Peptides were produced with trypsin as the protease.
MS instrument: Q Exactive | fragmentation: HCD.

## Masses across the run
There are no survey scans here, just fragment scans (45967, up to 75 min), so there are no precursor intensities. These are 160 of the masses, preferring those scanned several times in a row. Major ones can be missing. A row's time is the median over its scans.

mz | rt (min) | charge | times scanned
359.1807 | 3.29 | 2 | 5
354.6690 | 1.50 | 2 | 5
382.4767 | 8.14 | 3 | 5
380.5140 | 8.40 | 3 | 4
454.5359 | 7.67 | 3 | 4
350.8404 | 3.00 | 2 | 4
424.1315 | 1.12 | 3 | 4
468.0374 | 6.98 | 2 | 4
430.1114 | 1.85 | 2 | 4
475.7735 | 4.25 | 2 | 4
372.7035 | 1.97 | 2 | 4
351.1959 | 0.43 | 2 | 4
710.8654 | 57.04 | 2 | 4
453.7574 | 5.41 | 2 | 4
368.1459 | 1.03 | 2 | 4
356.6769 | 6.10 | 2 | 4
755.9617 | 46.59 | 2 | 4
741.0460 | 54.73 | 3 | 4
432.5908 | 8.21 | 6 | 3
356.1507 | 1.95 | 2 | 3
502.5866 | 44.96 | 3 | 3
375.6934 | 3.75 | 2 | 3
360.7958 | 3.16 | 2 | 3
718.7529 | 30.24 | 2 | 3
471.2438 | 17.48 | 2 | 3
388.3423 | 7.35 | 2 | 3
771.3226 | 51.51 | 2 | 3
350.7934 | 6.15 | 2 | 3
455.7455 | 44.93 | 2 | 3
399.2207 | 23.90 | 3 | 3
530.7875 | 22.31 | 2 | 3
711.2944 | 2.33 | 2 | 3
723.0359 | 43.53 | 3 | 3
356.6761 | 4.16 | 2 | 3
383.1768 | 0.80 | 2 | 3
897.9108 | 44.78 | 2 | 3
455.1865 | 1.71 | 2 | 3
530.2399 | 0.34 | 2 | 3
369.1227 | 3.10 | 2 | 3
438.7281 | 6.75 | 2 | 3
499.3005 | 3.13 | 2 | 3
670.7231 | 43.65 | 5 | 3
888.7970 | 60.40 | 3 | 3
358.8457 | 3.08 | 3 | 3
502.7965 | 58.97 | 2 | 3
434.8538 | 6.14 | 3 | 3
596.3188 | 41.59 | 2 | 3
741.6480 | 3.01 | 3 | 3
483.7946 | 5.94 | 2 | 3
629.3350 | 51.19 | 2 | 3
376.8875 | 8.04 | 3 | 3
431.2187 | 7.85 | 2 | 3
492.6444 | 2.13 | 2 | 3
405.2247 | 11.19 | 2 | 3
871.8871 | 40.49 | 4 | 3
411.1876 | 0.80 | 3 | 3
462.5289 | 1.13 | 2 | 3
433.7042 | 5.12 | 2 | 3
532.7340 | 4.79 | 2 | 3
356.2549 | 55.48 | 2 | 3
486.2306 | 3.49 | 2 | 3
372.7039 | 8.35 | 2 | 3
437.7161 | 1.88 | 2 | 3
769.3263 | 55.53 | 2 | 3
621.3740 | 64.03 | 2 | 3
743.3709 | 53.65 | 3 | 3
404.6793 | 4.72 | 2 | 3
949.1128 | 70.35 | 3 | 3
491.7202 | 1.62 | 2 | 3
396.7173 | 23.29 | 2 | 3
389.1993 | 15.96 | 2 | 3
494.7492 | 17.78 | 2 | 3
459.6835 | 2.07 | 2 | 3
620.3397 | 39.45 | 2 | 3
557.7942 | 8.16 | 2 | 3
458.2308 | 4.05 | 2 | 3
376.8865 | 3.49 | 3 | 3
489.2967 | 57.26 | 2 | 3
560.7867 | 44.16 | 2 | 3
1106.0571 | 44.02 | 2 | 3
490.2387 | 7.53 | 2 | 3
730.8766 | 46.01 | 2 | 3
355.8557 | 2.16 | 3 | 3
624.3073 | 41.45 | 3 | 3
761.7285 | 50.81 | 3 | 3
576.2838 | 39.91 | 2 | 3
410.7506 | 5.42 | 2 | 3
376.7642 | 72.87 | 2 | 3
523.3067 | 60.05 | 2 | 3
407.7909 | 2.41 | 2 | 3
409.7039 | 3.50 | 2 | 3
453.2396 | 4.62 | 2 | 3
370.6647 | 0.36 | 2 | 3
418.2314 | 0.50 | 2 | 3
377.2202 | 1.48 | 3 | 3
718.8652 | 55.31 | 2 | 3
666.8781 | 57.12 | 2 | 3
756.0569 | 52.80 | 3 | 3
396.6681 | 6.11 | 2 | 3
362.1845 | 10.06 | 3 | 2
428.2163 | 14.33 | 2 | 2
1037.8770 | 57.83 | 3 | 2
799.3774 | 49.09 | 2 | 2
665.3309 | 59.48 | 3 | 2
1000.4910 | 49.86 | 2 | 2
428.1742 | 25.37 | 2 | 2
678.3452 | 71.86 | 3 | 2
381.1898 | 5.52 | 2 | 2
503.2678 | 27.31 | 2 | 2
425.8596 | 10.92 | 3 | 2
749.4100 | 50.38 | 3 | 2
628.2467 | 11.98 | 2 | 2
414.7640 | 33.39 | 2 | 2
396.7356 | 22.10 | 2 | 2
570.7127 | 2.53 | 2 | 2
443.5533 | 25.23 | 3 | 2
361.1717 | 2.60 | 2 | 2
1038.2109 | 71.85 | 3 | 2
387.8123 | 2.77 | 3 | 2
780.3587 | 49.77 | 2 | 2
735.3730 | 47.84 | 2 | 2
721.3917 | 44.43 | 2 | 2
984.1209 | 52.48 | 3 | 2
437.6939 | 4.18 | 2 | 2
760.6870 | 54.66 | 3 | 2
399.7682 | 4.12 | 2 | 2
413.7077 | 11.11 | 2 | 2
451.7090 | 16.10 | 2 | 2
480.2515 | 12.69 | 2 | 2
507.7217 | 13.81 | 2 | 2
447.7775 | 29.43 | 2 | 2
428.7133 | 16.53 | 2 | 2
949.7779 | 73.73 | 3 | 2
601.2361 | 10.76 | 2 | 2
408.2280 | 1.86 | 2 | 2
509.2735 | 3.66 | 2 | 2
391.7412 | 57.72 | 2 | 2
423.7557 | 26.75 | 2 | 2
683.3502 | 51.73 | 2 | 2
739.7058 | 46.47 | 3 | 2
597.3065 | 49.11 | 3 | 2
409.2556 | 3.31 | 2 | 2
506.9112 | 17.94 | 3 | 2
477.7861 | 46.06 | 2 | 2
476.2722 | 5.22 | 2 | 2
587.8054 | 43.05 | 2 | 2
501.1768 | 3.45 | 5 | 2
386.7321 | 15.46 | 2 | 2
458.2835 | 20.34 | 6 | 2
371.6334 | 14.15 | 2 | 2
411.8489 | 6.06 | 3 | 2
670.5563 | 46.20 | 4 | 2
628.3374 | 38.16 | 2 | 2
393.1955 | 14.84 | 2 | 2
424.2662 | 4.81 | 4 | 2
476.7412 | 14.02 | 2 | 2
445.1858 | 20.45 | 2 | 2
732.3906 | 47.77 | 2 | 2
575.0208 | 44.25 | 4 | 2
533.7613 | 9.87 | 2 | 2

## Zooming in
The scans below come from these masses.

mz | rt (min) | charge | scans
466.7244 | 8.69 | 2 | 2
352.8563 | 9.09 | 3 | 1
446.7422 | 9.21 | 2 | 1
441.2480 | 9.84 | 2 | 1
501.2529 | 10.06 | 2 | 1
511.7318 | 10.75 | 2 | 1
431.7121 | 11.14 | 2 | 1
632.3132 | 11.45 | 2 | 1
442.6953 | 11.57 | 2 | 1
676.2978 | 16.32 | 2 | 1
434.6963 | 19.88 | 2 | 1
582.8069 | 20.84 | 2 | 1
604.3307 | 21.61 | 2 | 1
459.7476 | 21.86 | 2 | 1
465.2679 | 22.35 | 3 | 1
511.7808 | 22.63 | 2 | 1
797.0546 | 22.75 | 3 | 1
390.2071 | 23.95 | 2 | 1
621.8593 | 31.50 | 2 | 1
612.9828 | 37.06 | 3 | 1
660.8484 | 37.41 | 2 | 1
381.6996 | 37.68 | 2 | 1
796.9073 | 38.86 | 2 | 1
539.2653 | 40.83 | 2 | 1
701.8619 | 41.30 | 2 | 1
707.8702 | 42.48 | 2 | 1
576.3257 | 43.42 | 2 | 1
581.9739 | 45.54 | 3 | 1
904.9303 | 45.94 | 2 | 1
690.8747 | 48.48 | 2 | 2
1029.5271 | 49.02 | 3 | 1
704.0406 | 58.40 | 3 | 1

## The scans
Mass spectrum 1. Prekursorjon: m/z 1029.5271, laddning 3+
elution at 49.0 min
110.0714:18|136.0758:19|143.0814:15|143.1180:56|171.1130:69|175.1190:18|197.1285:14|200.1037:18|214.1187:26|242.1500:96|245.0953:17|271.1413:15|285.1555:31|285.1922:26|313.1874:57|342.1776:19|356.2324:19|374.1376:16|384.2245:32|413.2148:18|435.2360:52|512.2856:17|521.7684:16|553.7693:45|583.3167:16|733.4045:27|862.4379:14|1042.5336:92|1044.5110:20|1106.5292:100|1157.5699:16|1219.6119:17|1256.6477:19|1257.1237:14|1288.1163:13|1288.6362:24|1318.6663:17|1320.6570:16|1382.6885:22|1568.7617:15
Labelled peaks:
y1 +R: 175.1190
y3 +PY: 435.2360
y6 +GLQ: 733.4045
y7 +E: 862.4379
y9 +PM[+15.9949]: 1106.5292
y9++: 553.7693
y10 +L: 1219.6119
y11 +Y: 1382.6885
y13 +SV: 1568.7617
b2 +AV: 171.1130
b3 +A: 242.1500
b4 +A: 313.1874
b5 +A: 384.2245
b6 +Q: 512.2856
b7 +A: 583.3167
y9-CH4SO: 1042.5336
y9-CH4SO++: 521.7684
a2: 143.1180
a4: 285.1922
a5: 356.2324
int AA: 143.0814
int AQ: 200.1037
int AAA: 214.1187
int PM[+15.9949]: 245.0953
int AAQ: 271.1413
int AAAQ: 342.1776
int PM[+15.9949]E: 374.1376
imm H: 110.0714
imm Y: 136.0758
Candidate peptides:
  AVAAAQAQLNSVEHGASVYLPM[+15.9949]EGLQPYR [90%]

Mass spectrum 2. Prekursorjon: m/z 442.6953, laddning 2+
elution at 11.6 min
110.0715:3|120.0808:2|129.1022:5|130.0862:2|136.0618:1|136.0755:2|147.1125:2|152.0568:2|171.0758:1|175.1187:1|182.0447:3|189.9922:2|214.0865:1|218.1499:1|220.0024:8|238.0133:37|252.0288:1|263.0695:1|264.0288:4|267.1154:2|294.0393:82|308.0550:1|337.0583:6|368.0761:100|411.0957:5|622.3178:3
Labelled peaks:
y1 +K: 147.1125
y2 +A: 218.1499
y5 +FEQ: 622.3178
b2 +DM[+15.9949]: 263.0695
y1-H2O: 129.1022
y1-NH3: 130.0862
imm F: 120.0808
Candidate peptides:
  DM[+15.9949]FEQAK [90%]

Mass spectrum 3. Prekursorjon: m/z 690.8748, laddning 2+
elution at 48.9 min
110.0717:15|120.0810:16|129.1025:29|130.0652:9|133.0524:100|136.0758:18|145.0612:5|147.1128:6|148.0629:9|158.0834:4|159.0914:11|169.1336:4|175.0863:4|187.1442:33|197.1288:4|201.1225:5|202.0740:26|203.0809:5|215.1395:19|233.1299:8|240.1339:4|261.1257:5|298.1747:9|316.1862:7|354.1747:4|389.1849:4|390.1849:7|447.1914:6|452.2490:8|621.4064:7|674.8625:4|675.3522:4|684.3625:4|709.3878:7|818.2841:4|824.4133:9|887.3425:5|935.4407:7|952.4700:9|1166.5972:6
Labelled peaks:
y1 +K: 147.1128
y4 +GFT: 452.2490
y7 +SGI: 709.3878
y8 +D: 824.4133
y9 +Q: 952.4700
y11 +TI: 1166.5972
b2 +TL: 215.1395
b3 +T: 316.1862
y1-H2O: 129.1025
y9-NH3: 935.4407
b2-H2O: 197.1288
b3-H2O: 298.1747
a2: 187.1442
imm F: 120.0810
Candidate peptides:
  TLTIQDSGIGFTK [99%]

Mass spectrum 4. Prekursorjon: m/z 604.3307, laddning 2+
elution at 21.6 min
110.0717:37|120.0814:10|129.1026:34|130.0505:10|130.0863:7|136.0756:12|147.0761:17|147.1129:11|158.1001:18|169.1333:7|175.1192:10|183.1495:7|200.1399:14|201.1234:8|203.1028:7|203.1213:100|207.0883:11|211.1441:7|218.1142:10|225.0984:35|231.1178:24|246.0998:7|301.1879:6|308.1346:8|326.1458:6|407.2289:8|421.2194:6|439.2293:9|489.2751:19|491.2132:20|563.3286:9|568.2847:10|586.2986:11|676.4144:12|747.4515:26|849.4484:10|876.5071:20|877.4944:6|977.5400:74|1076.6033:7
Labelled peaks:
y1 +K: 147.1129
y3 +PY: 407.2289
y4 +R: 563.3286
y5 +L: 676.4144
y6 +A: 747.4515
y8 +TE: 977.5400
y8++: 489.2751
y9 +V: 1076.6033
b2 +MV: 231.1178
y1-H2O: 129.1026
y1-NH3: 130.0863
a2: 203.1213
int VT: 201.1234
imm Y: 136.0756
Candidate peptides:
  MVTEALRPYK [99%]

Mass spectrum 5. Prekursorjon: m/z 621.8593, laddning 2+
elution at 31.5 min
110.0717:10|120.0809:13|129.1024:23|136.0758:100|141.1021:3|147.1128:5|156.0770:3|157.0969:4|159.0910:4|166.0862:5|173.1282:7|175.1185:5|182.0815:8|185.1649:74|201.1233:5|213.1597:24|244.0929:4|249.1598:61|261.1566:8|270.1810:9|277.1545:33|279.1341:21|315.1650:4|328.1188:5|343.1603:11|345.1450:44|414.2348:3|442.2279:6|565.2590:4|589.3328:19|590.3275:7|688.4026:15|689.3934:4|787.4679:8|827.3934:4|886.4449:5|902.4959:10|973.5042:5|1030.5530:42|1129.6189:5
Labelled peaks:
y1 +K: 147.1128
y2 +N: 261.1566
y6: 589.3328
y7 +V: 688.4026
y8 +V: 787.4679
y9 +D: 902.4959
y11 +GA: 1030.5530
y12 +V: 1129.6189
b2 +IV: 213.1597
b3 +G: 270.1810
y1-H2O: 129.1024
a2: 185.1649
int GAD: 244.0929
int VGGT: 315.1650
int VGAD: 343.1603
Candidate peptides:
  IVGADVVGGTINK [99%]

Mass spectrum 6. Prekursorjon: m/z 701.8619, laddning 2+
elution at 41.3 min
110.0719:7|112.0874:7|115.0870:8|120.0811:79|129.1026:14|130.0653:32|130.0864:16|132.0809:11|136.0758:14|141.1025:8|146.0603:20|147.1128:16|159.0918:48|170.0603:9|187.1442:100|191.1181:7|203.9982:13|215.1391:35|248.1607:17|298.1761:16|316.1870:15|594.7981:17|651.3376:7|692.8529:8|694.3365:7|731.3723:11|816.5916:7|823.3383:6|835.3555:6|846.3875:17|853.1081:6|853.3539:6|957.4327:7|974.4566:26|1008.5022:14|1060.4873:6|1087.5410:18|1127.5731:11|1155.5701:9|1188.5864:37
Relative to scan 3, the neutral mass is about 21.97 Da heavier. Recurring here: scan 3's b2, b3 and y1. Moved by the same mass: that scan's y9 to 974.4566, y11 to 1188.5864.
Labelled peaks:
y1 +K: 147.1128
y2 +T: 248.1607
y9: 974.4566
y10 +I: 1087.5410
y11 +T: 1188.5864
y11++: 594.7981
y12++ +L: 651.3376
b2 +TL: 215.1391
b3 +T: 316.1870
b6 +IQD[+21.9819]: 694.3365
b10: 1008.5022
b11 +F: 1155.5701
y1-H2O: 129.1026
y1-NH3: 130.0864
y9-NH3: 957.4327
b3-H2O: 298.1761
a2: 187.1442
a11: 1127.5731
p-H2O++: 692.8529
imm F: 120.0811
Candidate peptides:
  TLTIQDSGIGFTK + a sodium ion in place of a proton (+21.982 Da) (site open) [90%]

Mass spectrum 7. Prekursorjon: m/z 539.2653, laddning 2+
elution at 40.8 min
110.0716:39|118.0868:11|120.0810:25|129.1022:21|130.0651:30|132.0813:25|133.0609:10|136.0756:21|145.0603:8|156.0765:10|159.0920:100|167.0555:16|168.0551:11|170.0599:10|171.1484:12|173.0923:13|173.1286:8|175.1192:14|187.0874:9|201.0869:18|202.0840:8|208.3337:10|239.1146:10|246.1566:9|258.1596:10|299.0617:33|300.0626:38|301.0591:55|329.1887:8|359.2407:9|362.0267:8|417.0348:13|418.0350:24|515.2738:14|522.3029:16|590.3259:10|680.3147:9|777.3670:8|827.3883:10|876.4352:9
Labelled peaks:
y1 +R: 175.1192
y3 +PG: 329.1887
y4 +W: 515.2738
y6 +FD: 777.3670
y7 +V: 876.4352
b2 +AE: 201.0869
a2: 173.0923
imm F: 120.0810
imm W: 159.0920
Candidate peptides:
  AEVFDWPGR at M+1 [80%]

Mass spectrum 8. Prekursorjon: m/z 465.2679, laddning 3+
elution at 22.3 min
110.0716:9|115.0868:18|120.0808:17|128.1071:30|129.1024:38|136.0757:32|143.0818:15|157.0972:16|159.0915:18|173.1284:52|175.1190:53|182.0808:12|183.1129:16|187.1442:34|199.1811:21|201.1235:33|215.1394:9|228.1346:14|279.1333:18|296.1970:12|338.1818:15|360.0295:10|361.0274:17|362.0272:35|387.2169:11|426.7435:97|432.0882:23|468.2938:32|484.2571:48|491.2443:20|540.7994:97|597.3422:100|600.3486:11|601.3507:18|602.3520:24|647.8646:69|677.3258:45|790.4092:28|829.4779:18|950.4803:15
Labelled peaks:
y1 +R: 175.1190
y4 +PPV: 468.2938
y8++: 426.7435
y9++ +D: 484.2571
y10++ +I: 540.7994
y11++ +I: 597.3422
y12++ +T: 647.8646
b2 +VT: 201.1235
y9-NH3: 950.4803
b2-H2O: 183.1129
b3-H2O: 296.1970
a2: 173.1284
int TI-CO: 187.1442
int TI: 215.1394
Candidate peptides:
  VTIIDNGGRPPVR [99%]

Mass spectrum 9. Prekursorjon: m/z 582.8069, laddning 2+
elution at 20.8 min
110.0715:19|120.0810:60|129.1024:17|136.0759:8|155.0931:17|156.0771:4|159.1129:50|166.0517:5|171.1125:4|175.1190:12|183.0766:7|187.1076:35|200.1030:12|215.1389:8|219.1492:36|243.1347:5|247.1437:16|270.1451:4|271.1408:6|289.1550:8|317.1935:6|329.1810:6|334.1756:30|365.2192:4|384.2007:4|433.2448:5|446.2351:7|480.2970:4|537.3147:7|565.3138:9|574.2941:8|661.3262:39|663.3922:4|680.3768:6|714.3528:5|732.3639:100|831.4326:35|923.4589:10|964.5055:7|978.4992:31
Labelled peaks:
y1 +R: 175.1190
y3 +AA: 317.1935
y4 +E: 446.2351
y5 +Q: 574.2941
y6 +S: 661.3262
y7 +A: 732.3639
y8 +V: 831.4326
y9 +F: 978.4992
b2 +SV: 187.1076
b3 +F: 334.1756
b4 +V: 433.2448
y7-H2O: 714.3528
a2: 159.1129
int VA: 171.1125
int VF-CO: 219.1492
int VF: 247.1437
imm F: 120.0810
Candidate peptides:
  SVFVASQEAAR [99%]

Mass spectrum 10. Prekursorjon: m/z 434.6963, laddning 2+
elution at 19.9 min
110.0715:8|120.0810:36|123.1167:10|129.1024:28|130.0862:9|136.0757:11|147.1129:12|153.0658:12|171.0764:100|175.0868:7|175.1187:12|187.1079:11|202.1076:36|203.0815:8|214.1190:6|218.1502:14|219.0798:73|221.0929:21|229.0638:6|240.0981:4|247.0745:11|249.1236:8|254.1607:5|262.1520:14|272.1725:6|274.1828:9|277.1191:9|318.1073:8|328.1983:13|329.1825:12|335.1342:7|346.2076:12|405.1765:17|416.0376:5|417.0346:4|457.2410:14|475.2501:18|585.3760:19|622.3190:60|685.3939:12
Against scan 2, this peptide measures about 16.00 Da lighter. Recurring here: that scan's y1, y2 and y5. Moved by the same mass: that scan's b2 to 247.0745.
Labelled peaks:
y1 +K: 147.1129
y2 +A: 218.1502
y3 +Q: 346.2076
y4 +E: 475.2501
y5 +F: 622.3190
b2 +DM: 247.0745
y1-H2O: 129.1024
y1-NH3: 130.0862
y3-H2O: 328.1983
y3-NH3: 329.1825
y4-H2O: 457.2410
b2-H2O: 229.0638
a2: 219.0798
int FE-CO: 249.1236
int FE: 277.1191
int FEQ: 405.1765
imm F: 120.0810
Candidate peptides:
  DMFEQAK [99%]

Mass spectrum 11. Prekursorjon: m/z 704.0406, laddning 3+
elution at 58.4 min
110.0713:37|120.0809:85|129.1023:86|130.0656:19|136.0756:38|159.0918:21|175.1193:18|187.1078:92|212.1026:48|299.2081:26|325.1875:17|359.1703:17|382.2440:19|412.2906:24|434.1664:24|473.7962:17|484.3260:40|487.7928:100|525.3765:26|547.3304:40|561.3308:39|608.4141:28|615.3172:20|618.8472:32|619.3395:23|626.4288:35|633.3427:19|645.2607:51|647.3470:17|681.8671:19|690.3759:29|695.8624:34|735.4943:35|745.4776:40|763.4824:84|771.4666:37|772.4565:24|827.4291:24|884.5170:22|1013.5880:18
Labelled peaks:
y1 +R: 175.1193
y4 +PLV: 484.3260
y7 +GMV: 771.4666
y9 +EI: 1013.5880
y11++ +DH: 633.3427
y15++: 827.4291
b4-H2O: 325.1875
imm H: 110.0713
Candidate peptides:
  LGTALAM[+15.9949]AVDHEIGMVPLVR at M+1 [85%]

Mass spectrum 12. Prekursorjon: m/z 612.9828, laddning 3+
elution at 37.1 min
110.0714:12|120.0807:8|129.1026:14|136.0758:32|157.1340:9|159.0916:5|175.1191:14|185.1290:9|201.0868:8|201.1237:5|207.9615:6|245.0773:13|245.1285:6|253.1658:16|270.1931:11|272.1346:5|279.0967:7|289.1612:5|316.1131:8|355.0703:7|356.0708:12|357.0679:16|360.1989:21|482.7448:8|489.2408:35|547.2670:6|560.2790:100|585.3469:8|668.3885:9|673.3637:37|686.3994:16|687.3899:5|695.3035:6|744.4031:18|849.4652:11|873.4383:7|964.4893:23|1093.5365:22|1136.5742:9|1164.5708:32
Labelled peaks:
y1 +R: 175.1191
y2 +N: 289.1612
y3 +A: 360.1989
y4 +E: 489.2408
y4++: 245.1285
y5 +A: 560.2790
y6 +I: 673.3637
y7 +A: 744.4031
y8 +E: 873.4383
b2 +LR: 270.1931
b5 +PFA: 585.3469
b6 +T: 686.3994
b7 +Y: 849.4652
b8 +D: 964.4893
b8++: 482.7448
b9 +E: 1093.5365
b9++: 547.2670
b10 +A: 1164.5708
y2-NH3: 272.1346
b2-NH3: 253.1658
b6-H2O: 668.3885
a10: 1136.5742
int AI-CO: 157.1340
int AI: 185.1290
int EA: 201.0868
int DE: 245.0773
int YD: 279.0967
int DEA: 316.1131
int PFATYD: 695.3035
imm F: 120.0807
imm Y: 136.0758
Candidate peptides:
  LRPFATYDEAIAEANR [99%]

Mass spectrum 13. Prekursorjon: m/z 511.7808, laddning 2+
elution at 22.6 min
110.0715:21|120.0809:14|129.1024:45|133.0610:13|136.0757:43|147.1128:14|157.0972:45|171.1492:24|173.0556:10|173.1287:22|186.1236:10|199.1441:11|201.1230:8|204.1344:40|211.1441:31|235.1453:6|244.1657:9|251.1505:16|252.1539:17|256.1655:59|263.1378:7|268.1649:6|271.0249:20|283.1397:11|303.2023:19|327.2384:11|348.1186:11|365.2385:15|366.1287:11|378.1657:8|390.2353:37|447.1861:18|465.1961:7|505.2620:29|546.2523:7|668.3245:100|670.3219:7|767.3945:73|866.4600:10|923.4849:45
Labelled peaks:
y1 +K: 147.1128
y2 +G: 204.1344
y3 +V: 303.2023
y4 +S: 390.2353
y5 +D: 505.2620
y6 +Y: 668.3245
y7 +V: 767.3945
y8 +V: 866.4600
y9 +G: 923.4849
b2 +VG: 157.0972
b3 +V: 256.1655
y2-H2O: 186.1236
a2: 129.1024
int VV-CO: 171.1492
int VV: 199.1441
int VY-CO: 235.1453
int VY: 263.1378
int YDS-H2O: 348.1186
int YDS: 366.1287
int VYD: 378.1657
int VYDS: 465.1961
imm Y: 136.0757
Candidate peptides:
  VGVVYDSVGK [99%]

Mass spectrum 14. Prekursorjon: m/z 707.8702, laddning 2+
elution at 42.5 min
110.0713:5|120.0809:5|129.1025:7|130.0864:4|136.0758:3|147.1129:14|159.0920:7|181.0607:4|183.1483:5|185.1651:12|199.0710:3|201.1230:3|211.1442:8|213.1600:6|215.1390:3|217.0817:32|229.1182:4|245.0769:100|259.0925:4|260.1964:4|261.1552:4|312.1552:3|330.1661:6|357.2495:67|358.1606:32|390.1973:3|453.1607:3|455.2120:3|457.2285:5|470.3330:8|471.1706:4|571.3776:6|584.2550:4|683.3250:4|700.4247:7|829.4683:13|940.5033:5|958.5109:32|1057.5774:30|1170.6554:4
Labelled peaks:
y1 +K: 147.1129
y2 +L: 260.1964
y3 +P: 357.2495
y4 +L: 470.3330
y5 +T: 571.3776
y6 +E: 700.4247
y7 +E: 829.4683
y8 +E: 958.5109
y9 +V: 1057.5774
y10 +I: 1170.6554
b2 +DE: 245.0769
b3 +I: 358.1606
b4 +V: 457.2285
y1-H2O: 129.1025
y1-NH3: 130.0864
y8-H2O: 940.5033
a2: 217.0817
a3: 330.1661
int LP-CO: 183.1483
int IV-CO: 185.1651
int VE-CO: 201.1230
int LP: 211.1442
int IV: 213.1600
int TL: 215.1390
int VE: 229.1182
int EE: 259.0925
Candidate peptides:
  DEIVEEETLPLK [99%]

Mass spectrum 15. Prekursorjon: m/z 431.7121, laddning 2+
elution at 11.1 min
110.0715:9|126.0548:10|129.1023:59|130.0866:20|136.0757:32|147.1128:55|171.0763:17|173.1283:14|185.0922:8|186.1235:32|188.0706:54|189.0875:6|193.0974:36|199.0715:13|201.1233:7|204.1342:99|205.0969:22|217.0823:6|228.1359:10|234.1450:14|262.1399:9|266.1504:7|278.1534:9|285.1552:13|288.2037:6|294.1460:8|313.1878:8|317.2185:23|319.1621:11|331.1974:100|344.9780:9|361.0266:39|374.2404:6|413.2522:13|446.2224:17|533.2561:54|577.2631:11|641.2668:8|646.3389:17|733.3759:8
Labelled peaks:
y1 +K: 147.1128
y2 +S: 234.1450
y3 +P: 331.1974
y4 +D: 446.2224
y5 +S: 533.2561
y6 +L: 646.3389
y7 +S: 733.3759
b2 +ES: 217.0823
y1-H2O: 129.1023
y1-NH3: 130.0866
y3-H2O: 313.1878
b2-H2O: 199.0715
a2: 189.0875
Candidate peptides:
  ESLSDPSK [99%]

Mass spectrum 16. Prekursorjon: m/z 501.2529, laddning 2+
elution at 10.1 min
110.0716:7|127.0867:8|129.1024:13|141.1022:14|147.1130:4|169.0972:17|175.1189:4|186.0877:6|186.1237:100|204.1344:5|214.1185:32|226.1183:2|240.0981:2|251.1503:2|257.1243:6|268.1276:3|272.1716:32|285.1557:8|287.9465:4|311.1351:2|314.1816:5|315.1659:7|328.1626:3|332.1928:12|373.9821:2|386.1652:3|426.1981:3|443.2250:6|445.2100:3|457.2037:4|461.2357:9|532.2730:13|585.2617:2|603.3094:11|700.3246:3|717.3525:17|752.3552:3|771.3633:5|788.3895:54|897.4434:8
Labelled peaks:
y1 +K: 147.1130
y2 +G: 204.1344
y3 +Q: 332.1928
y4 +E: 461.2357
y5 +A: 532.2730
y6 +A: 603.3094
y7 +N: 717.3525
y8 +A: 788.3895
b2 +NV: 214.1185
b3 +A: 285.1557
y1-H2O: 129.1024
y3-H2O: 314.1816
y3-NH3: 315.1659
y4-H2O: 443.2250
y7-NH3: 700.3246
y8-NH3: 771.3633
b3-NH3: 268.1276
a2: 186.1237
int AN: 186.0877
int ANA: 257.1243
int ANAA: 328.1626
int NAAE: 386.1652
Candidate peptides:
  NVANAAEQGK [99%]

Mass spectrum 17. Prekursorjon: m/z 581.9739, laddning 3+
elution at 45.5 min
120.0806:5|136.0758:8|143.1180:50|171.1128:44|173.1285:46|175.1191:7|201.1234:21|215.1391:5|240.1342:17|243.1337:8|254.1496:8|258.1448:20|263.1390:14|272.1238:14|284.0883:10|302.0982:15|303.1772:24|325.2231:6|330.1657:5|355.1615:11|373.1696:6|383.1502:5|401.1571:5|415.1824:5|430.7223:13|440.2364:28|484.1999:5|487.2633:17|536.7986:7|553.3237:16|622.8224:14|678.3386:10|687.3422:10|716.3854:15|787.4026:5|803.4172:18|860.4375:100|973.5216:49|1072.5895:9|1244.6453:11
Labelled peaks:
y1 +R: 175.1191
y3 +GA: 303.1772
y4 +H: 440.2364
y5 +L: 553.3237
y6 +Y: 716.3854
y7 +S: 803.4172
y8 +G: 860.4375
y8++: 430.7223
y9 +L: 973.5216
y9++: 487.2633
y10 +V: 1072.5895
y10++: 536.7986
y12 +GD: 1244.6453
y12++: 622.8224
y13++ +E: 687.3422
y15++ +SL: 787.4026
b2 +VA: 171.1128
b3 +S: 258.1448
y13-H2O++: 678.3386
b3-H2O: 240.1342
a2: 143.1180
int SL-CO: 173.1285
int SL: 201.1234
int LE-CO: 215.1391
int LE: 243.1337
int GDV: 272.1238
int EGD-H2O: 284.0883
int EGD: 302.0982
int SLE: 330.1657
int LEGD: 415.1824
imm Y: 136.0758
Candidate peptides:
  VASLEGDVLGSYLHGAR [99%]

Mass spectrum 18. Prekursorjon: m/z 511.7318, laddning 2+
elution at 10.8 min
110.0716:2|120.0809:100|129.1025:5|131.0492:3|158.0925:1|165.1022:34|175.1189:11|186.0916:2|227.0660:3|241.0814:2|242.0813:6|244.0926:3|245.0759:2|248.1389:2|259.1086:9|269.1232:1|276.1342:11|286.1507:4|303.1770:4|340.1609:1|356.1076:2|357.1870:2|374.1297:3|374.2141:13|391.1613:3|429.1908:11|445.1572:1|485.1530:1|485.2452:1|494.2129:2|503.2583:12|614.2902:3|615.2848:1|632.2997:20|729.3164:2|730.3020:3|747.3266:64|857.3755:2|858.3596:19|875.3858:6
Labelled peaks:
y1 +R: 175.1189
y2 +Q: 303.1770
y3 +A: 374.2141
y4 +E: 503.2583
y5 +E: 632.2997
y6 +D: 747.3266
y7 +Q: 875.3858
b2 +FQ: 276.1342
b3 +D: 391.1613
y1-NH3: 158.0925
y2-NH3: 286.1507
y3-NH3: 357.1870
y4-H2O: 485.2452
y5-H2O: 614.2902
y6-H2O: 729.3164
y6-NH3: 730.3020
y7-H2O: 857.3755
y7-NH3: 858.3596
y7-H2O++: 429.1908
b2-NH3: 259.1086
a2: 248.1389
int DE-H2O: 227.0660
int QD: 244.0926
int DE: 245.0759
int DEEA: 445.1572
imm F: 120.0809
Candidate peptides:
  FQDEEAQR [99%]

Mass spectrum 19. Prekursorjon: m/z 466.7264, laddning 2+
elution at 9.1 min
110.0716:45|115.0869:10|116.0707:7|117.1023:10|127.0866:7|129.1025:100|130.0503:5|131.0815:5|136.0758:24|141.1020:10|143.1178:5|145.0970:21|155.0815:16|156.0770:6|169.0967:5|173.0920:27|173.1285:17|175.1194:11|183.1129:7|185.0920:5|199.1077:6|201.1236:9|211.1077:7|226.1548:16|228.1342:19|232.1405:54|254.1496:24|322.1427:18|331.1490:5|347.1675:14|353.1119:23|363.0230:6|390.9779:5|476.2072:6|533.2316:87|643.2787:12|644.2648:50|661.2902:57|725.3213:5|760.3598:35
Labelled peaks:
y1 +R: 175.1194
y2 +G: 232.1405
y3 +D: 347.1675
y4 +E: 476.2072
y5 +G: 533.2316
y6 +Q: 661.2902
y6++: 331.1490
y7 +V: 760.3598
b2 +AT: 173.0920
y6-H2O: 643.2787
y6-NH3: 644.2648
y6-H2O++: 322.1427
b2-H2O: 155.0815
b3-H2O: 254.1496
a2: 145.0970
int TV-CO: 173.1285
int TV-H2O: 183.1129
int TV: 201.1236
int VQ: 228.1342
Candidate peptides:
  ATVQGEDGR [99%]

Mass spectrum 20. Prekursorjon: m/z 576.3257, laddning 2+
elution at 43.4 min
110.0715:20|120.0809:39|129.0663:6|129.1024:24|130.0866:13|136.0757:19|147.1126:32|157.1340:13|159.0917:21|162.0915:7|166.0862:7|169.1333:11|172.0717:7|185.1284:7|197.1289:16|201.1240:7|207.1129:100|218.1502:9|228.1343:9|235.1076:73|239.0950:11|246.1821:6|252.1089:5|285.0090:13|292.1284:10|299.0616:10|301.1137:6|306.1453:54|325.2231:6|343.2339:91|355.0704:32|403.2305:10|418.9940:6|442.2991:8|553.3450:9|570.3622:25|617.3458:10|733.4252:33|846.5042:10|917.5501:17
Labelled peaks:
y1 +K: 147.1126
y2 +V: 246.1821
y3 +P: 343.2339
y4 +V: 442.2991
y6 +GA: 570.3622
y7 +Y: 733.4252
y8 +L: 846.5042
y9 +A: 917.5501
b2 +SF: 235.1076
b3 +A: 306.1453
y1-H2O: 129.1024
y1-NH3: 130.0866
y3-H2O: 325.2231
a2: 207.1129
int GA: 129.0663
int AL-CO: 157.1340
int VP-CO: 169.1333
int AL: 185.1284
int VP: 197.1289
int GAV: 228.1343
int YGA: 292.1284
imm F: 120.0809
imm Y: 136.0757
Candidate peptides:
  SFALYGAVPVK [99%]

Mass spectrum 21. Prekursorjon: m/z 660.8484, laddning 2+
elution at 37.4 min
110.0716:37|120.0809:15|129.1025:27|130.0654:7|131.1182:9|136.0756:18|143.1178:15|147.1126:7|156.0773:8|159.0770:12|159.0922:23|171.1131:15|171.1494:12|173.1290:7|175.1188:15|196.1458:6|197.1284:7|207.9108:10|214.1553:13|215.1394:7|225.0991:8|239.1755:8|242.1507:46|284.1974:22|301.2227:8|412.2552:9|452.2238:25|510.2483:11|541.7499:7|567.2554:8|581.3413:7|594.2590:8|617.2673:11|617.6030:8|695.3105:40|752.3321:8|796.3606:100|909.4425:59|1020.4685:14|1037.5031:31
Labelled peaks:
y1 +R: 175.1188
y3 +NY: 452.2238
y4 +D: 567.2554
y6 +GA: 695.3105
y7 +T: 796.3606
y8 +I: 909.4425
y9 +Q: 1037.5031
b2 +GL: 171.1131
b3 +I: 284.1974
b4 +Q: 412.2552
y9-NH3: 1020.4685
y9-H2O++: 510.2483
a2: 143.1178
int TG: 159.0770
int IT-H2O: 197.1284
int IQ-CO: 214.1553
int IT: 215.1394
int IQ: 242.1507
imm Y: 136.0756
Candidate peptides:
  GLIQITGADNYR [99%]

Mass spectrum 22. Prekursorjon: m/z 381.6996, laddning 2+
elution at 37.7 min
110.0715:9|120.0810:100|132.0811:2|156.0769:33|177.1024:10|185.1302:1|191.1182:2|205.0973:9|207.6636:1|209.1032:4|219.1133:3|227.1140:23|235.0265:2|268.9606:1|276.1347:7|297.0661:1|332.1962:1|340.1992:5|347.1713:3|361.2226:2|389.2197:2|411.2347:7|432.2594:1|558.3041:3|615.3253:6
Labelled peaks:
y1 +H: 156.0769
y2 +A: 227.1140
y3 +I: 340.1992
y4 +A: 411.2347
y5 +F: 558.3041
y6 +G: 615.3253
b2 +FG: 205.0973
y2-H2O: 209.1032
a2: 177.1024
int AI: 185.1302
int FA-CO: 191.1182
int FA: 219.1133
int GFA: 276.1347
int FAI: 332.1962
int GFAI: 389.2197
imm H: 110.0715
imm F: 120.0810
Candidate peptides:
  FGFAIAH [99%]

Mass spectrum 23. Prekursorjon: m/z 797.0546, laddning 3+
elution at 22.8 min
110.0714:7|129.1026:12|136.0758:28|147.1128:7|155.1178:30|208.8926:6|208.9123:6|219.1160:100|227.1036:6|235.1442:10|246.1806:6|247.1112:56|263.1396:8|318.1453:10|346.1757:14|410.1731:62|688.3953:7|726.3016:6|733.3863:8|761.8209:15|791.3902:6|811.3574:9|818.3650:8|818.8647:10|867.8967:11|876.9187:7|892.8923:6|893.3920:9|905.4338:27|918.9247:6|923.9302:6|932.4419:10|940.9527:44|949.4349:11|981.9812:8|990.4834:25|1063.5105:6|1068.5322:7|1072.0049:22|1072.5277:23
Labelled peaks:
y1 +K: 147.1128
y2 +V: 246.1806
y6: 688.3953
y9 +HQD: 1068.5322
y13++: 791.3902
y15++ +GN: 876.9187
y16++ +G: 905.4338
y17++ +A: 940.9527
y18++ +V: 990.4834
y19++ +Y: 1072.0049
b2 +M[+15.9949]V: 247.1112
b3 +Y: 410.1731
y1-H2O: 129.1026
y17-NH3++: 932.4419
y18-NH3++: 981.9812
y19-NH3++: 1063.5105
b3-CH4SO: 346.1757
b16-H2O++: 892.8923
b16-NH3++: 893.3920
a2: 219.1160
int VY-CO: 235.1442
int VY: 263.1396
imm H: 110.0714
imm Y: 136.0758
Candidate peptides:
  M[+15.9949]VYVAGGNTFHQHQDTNNLVK [99%]

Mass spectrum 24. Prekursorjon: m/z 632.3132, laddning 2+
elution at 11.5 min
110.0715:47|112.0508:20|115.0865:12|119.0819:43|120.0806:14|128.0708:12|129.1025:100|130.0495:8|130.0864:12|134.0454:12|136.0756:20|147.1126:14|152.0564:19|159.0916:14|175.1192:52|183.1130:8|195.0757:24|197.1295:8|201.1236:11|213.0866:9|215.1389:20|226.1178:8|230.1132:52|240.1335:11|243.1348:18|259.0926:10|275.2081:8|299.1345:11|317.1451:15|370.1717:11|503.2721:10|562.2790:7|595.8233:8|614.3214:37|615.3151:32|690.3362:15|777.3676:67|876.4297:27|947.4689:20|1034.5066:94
Labelled peaks:
y1 +R: 175.1192
y4 +QMQ: 562.2790
y5 +Q: 690.3362
y6 +S: 777.3676
y7 +V: 876.4297
y8 +A: 947.4689
y9 +S: 1034.5066
b2 +TQ: 230.1132
b3 +S: 317.1451
b2-NH3: 213.0866
b3-H2O: 299.1345
b4-H2O: 370.1717
Candidate peptides:
  TQSAVSQQMQR [99%]

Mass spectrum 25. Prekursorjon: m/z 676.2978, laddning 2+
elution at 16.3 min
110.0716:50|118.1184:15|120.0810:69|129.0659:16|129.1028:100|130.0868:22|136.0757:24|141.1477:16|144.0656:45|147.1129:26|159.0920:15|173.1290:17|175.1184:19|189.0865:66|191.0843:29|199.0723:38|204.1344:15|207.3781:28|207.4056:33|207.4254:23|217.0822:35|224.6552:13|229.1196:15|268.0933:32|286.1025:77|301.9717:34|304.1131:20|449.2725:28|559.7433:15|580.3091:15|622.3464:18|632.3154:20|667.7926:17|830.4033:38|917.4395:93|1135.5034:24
Labelled peaks:
y1 +K: 147.1129
y4 +SSK: 449.2725
y5 +M: 580.3091
y7 +SY: 830.4033
y8 +S: 917.4395
y10 +SM: 1135.5034
b2 +DT: 217.0822
b3 +S: 304.1131
y1-H2O: 129.1028
y1-NH3: 130.0868
y10-NH3++: 559.7433
b2-H2O: 199.0723
b3-H2O: 286.1025
a2: 189.0865
p-NH3++: 667.7926
imm Y: 136.0757
Candidate peptides:
  DTSMSSYMSSKK [99%]

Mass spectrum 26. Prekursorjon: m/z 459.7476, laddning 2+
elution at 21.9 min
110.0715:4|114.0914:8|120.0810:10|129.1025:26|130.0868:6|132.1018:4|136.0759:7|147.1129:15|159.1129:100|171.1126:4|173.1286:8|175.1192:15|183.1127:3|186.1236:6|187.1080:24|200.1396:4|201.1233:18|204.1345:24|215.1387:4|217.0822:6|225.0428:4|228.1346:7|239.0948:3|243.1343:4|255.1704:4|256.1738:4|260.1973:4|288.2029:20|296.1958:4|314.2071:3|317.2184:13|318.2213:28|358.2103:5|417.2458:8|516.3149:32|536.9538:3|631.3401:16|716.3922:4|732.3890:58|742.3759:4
Labelled peaks:
y1 +R: 175.1192
y2 +I: 288.2029
y3 +E: 417.2458
y4 +V: 516.3149
y5 +D: 631.3401
y6 +T: 732.3890
b2 +SV: 187.1080
a2: 159.1129
int VT-CO: 173.1286
int VT-H2O: 183.1127
int VT: 201.1233
int EI-CO: 215.1387
int TD: 217.0822
int EI: 243.1343
Candidate peptides:
  SVTDVEIR [99%]

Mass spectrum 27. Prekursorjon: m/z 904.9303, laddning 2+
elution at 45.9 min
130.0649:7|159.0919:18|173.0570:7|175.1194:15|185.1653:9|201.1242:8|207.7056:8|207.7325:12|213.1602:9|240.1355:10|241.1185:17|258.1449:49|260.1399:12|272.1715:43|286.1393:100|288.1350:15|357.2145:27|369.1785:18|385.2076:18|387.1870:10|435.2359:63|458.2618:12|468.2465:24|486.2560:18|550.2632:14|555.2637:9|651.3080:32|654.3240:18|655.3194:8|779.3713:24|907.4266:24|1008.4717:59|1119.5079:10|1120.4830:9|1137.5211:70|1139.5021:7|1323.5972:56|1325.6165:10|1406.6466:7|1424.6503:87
Labelled peaks:
y1 +R: 175.1194
y2 +P: 272.1715
y3 +Y: 435.2359
y4 +D: 550.2632
y5 +T: 651.3080
y6 +Q: 779.3713
y7 +Q: 907.4266
y8 +T: 1008.4717
y9 +E: 1137.5211
y10 +W: 1323.5972
y11 +T: 1424.6503
b2 +N[+0.9840]G: 173.0570
b3 +L: 286.1393
b4 +V: 385.2076
b5 +T: 486.2560
y9-H2O: 1119.5079
y9-NH3: 1120.4830
y11-H2O: 1406.6466
b5-H2O: 468.2465
b6-H2O: 654.3240
a3: 258.1449
a4: 357.2145
a5: 458.2618
int LV-CO: 185.1653
int VT: 201.1242
int LV: 213.1602
int TW-CO: 260.1399
int TW: 288.1350
imm W: 159.0919
Candidate peptides:
  N[+0.9840]GLVTWETQQTDYPR [98%]

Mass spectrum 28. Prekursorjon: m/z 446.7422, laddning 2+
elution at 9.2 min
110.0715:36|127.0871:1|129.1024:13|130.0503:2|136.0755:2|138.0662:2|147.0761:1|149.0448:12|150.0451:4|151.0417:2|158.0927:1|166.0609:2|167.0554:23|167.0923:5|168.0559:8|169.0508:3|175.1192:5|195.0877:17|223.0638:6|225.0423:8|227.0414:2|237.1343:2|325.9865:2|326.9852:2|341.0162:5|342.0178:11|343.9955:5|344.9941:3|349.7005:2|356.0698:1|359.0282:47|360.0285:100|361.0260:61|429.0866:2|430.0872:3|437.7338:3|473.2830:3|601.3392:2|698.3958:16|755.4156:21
Labelled peaks:
y1 +R: 175.1192
y4 +GLQ: 473.2830
y5 +Q: 601.3392
y6 +P: 698.3958
y6++: 349.7005
y7 +G: 755.4156
b2 +HG: 195.0877
y1-NH3: 158.0927
a2: 167.0923
p-H2O++: 437.7338
imm H: 110.0715
Candidate peptides:
  HGPQGLQR [99%]

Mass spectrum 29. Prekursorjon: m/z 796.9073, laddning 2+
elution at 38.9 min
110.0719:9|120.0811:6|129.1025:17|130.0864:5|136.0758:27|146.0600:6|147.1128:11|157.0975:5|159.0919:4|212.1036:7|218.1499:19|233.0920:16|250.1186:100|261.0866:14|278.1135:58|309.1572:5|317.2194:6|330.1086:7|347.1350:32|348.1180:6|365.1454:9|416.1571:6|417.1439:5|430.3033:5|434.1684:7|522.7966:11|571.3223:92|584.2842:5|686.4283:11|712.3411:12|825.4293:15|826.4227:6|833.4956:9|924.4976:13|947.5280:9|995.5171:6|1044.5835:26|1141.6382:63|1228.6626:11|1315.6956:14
Labelled peaks:
y1 +K: 147.1128
y2 +A: 218.1499
y3 +V: 317.2194
y4 +L: 430.3033
y7 +GAQ: 686.4283
y8 +F: 833.4956
y9 +N: 947.5280
y10 +P: 1044.5835
y10++: 522.7966
y11 +P: 1141.6382
y11++: 571.3223
y12 +S: 1228.6626
y13 +S: 1315.6956
b2 +NY: 278.1135
b3 +S: 365.1454
y1-H2O: 129.1025
y1-NH3: 130.0864
b2-NH3: 261.0866
b3-H2O: 347.1350
b3-NH3: 348.1180
b4-H2O: 434.1684
a2: 250.1186
int PN: 212.1036
int PPN: 309.1572
int PPNFGA: 584.2842
imm F: 120.0811
imm Y: 136.0758
Candidate peptides:
  NYSSPPNFGAQLVAK [99%]

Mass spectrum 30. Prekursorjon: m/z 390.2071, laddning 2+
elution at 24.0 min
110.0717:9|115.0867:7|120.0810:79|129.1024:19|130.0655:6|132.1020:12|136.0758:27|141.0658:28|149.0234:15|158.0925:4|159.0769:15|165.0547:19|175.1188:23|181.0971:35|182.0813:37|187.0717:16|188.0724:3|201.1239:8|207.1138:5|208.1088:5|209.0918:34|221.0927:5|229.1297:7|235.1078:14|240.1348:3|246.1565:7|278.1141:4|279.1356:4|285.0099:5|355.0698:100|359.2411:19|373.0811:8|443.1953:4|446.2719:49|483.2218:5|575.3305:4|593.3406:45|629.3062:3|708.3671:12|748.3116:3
Labelled peaks:
y1 +R: 175.1188
y2 +A: 246.1565
y3 +L: 359.2411
y4 +S: 446.2719
y5 +F: 593.3406
y6 +D: 708.3671
b2 +AD: 187.0717
y1-NH3: 158.0925
y2-NH3: 229.1297
y5-H2O: 575.3305
a2: 159.0769
imm F: 120.0810
Candidate peptides:
  ADFSLAR [99%]

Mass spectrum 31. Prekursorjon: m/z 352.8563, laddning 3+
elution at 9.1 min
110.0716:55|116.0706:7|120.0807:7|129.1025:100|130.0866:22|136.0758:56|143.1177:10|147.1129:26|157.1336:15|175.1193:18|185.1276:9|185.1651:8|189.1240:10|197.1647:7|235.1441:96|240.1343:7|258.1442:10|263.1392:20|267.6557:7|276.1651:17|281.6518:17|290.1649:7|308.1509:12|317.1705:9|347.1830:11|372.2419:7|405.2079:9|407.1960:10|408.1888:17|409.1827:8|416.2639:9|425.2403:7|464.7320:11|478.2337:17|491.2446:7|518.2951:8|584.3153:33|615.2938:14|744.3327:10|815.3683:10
Labelled peaks:
y1 +K: 147.1129
y3 +ME: 407.1960
y4 +A: 478.2337
y5 +H: 615.2938
y5++: 308.1509
y6 +E: 744.3327
y7 +A: 815.3683
y7++: 408.1888
y8++ +L: 464.7320
b5++: 290.1649
y1-H2O: 129.1025
y1-NH3: 130.0866
y2-H2O: 258.1442
b4-NH3: 425.2403
b5-NH3++: 281.6518
b6-NH3++: 317.1705
p-NH3+++: 347.1830
int AEHA: 409.1827
imm H: 110.0716
Candidate peptides:
  KLAEHAMEK [99%]

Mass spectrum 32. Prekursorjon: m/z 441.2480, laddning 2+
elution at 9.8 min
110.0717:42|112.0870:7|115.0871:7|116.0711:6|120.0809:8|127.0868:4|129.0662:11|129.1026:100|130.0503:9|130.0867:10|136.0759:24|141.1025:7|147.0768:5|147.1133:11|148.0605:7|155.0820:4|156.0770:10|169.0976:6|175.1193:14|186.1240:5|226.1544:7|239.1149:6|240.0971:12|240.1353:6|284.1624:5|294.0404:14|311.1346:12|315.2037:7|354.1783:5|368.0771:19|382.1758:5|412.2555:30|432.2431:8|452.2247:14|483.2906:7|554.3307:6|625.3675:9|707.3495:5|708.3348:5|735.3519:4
Labelled peaks:
y1 +K: 147.1133
y3 +PA: 315.2037
y4 +P: 412.2555
y5 +A: 483.2906
y6 +A: 554.3307
y7 +A: 625.3675
y1-H2O: 129.1026
y1-NH3: 130.0867
b2-H2O: 239.1149
b2-NH3: 240.0971
b3-NH3: 311.1346
b4-NH3: 382.1758
b5-H2O: 452.2247
p-H2O++: 432.2431
int AAP: 240.1353
Candidate peptides:
  QQAAAPPAK [99%]

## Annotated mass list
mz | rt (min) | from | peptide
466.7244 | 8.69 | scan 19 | ATVQGEDGR
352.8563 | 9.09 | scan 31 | KLAEHAMEK
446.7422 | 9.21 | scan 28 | HGPQGLQR
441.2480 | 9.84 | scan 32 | QQAAAPPAK
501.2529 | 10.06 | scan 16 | NVANAAEQGK
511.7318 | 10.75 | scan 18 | FQDEEAQR
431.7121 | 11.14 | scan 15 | ESLSDPSK
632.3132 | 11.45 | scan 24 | TQSAVSQQMQR
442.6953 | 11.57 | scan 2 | DM[+15.9949]FEQAK
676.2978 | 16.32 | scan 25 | DTSMSSYMSSKK
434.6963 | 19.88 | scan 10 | DMFEQAK
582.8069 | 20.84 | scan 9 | SVFVASQEAAR
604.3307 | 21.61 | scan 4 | MVTEALRPYK
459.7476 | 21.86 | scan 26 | SVTDVEIR
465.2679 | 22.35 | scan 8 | VTIIDNGGRPPVR
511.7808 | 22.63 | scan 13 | VGVVYDSVGK
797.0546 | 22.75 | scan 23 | M[+15.9949]VYVAGGNTFHQHQDTNNLVK
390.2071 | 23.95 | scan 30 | ADFSLAR
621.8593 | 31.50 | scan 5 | IVGADVVGGTINK
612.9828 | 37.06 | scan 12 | LRPFATYDEAIAEANR
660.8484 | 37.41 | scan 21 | GLIQITGADNYR
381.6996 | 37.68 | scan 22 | FGFAIAH
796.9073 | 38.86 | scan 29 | NYSSPPNFGAQLVAK
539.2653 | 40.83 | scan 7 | AEVFDWPGR at M+1 (uncertain)
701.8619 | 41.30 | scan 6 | TLTIQDSGIGFTK, carrying a sodium ion in place of a proton (+21.982 Da) at an undetermined site
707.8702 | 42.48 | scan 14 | DEIVEEETLPLK
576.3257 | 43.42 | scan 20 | SFALYGAVPVK
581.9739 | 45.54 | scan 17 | VASLEGDVLGSYLHGAR
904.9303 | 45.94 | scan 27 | N[+0.9840]GLVTWETQQTDYPR
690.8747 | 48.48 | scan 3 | TLTIQDSGIGFTK
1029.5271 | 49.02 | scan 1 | AVAAAQAQLNSVEHGASVYLPM[+15.9949]EGLQPYR
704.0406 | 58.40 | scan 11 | LGTALAM[+15.9949]AVDHEIGMVPLVR at M+1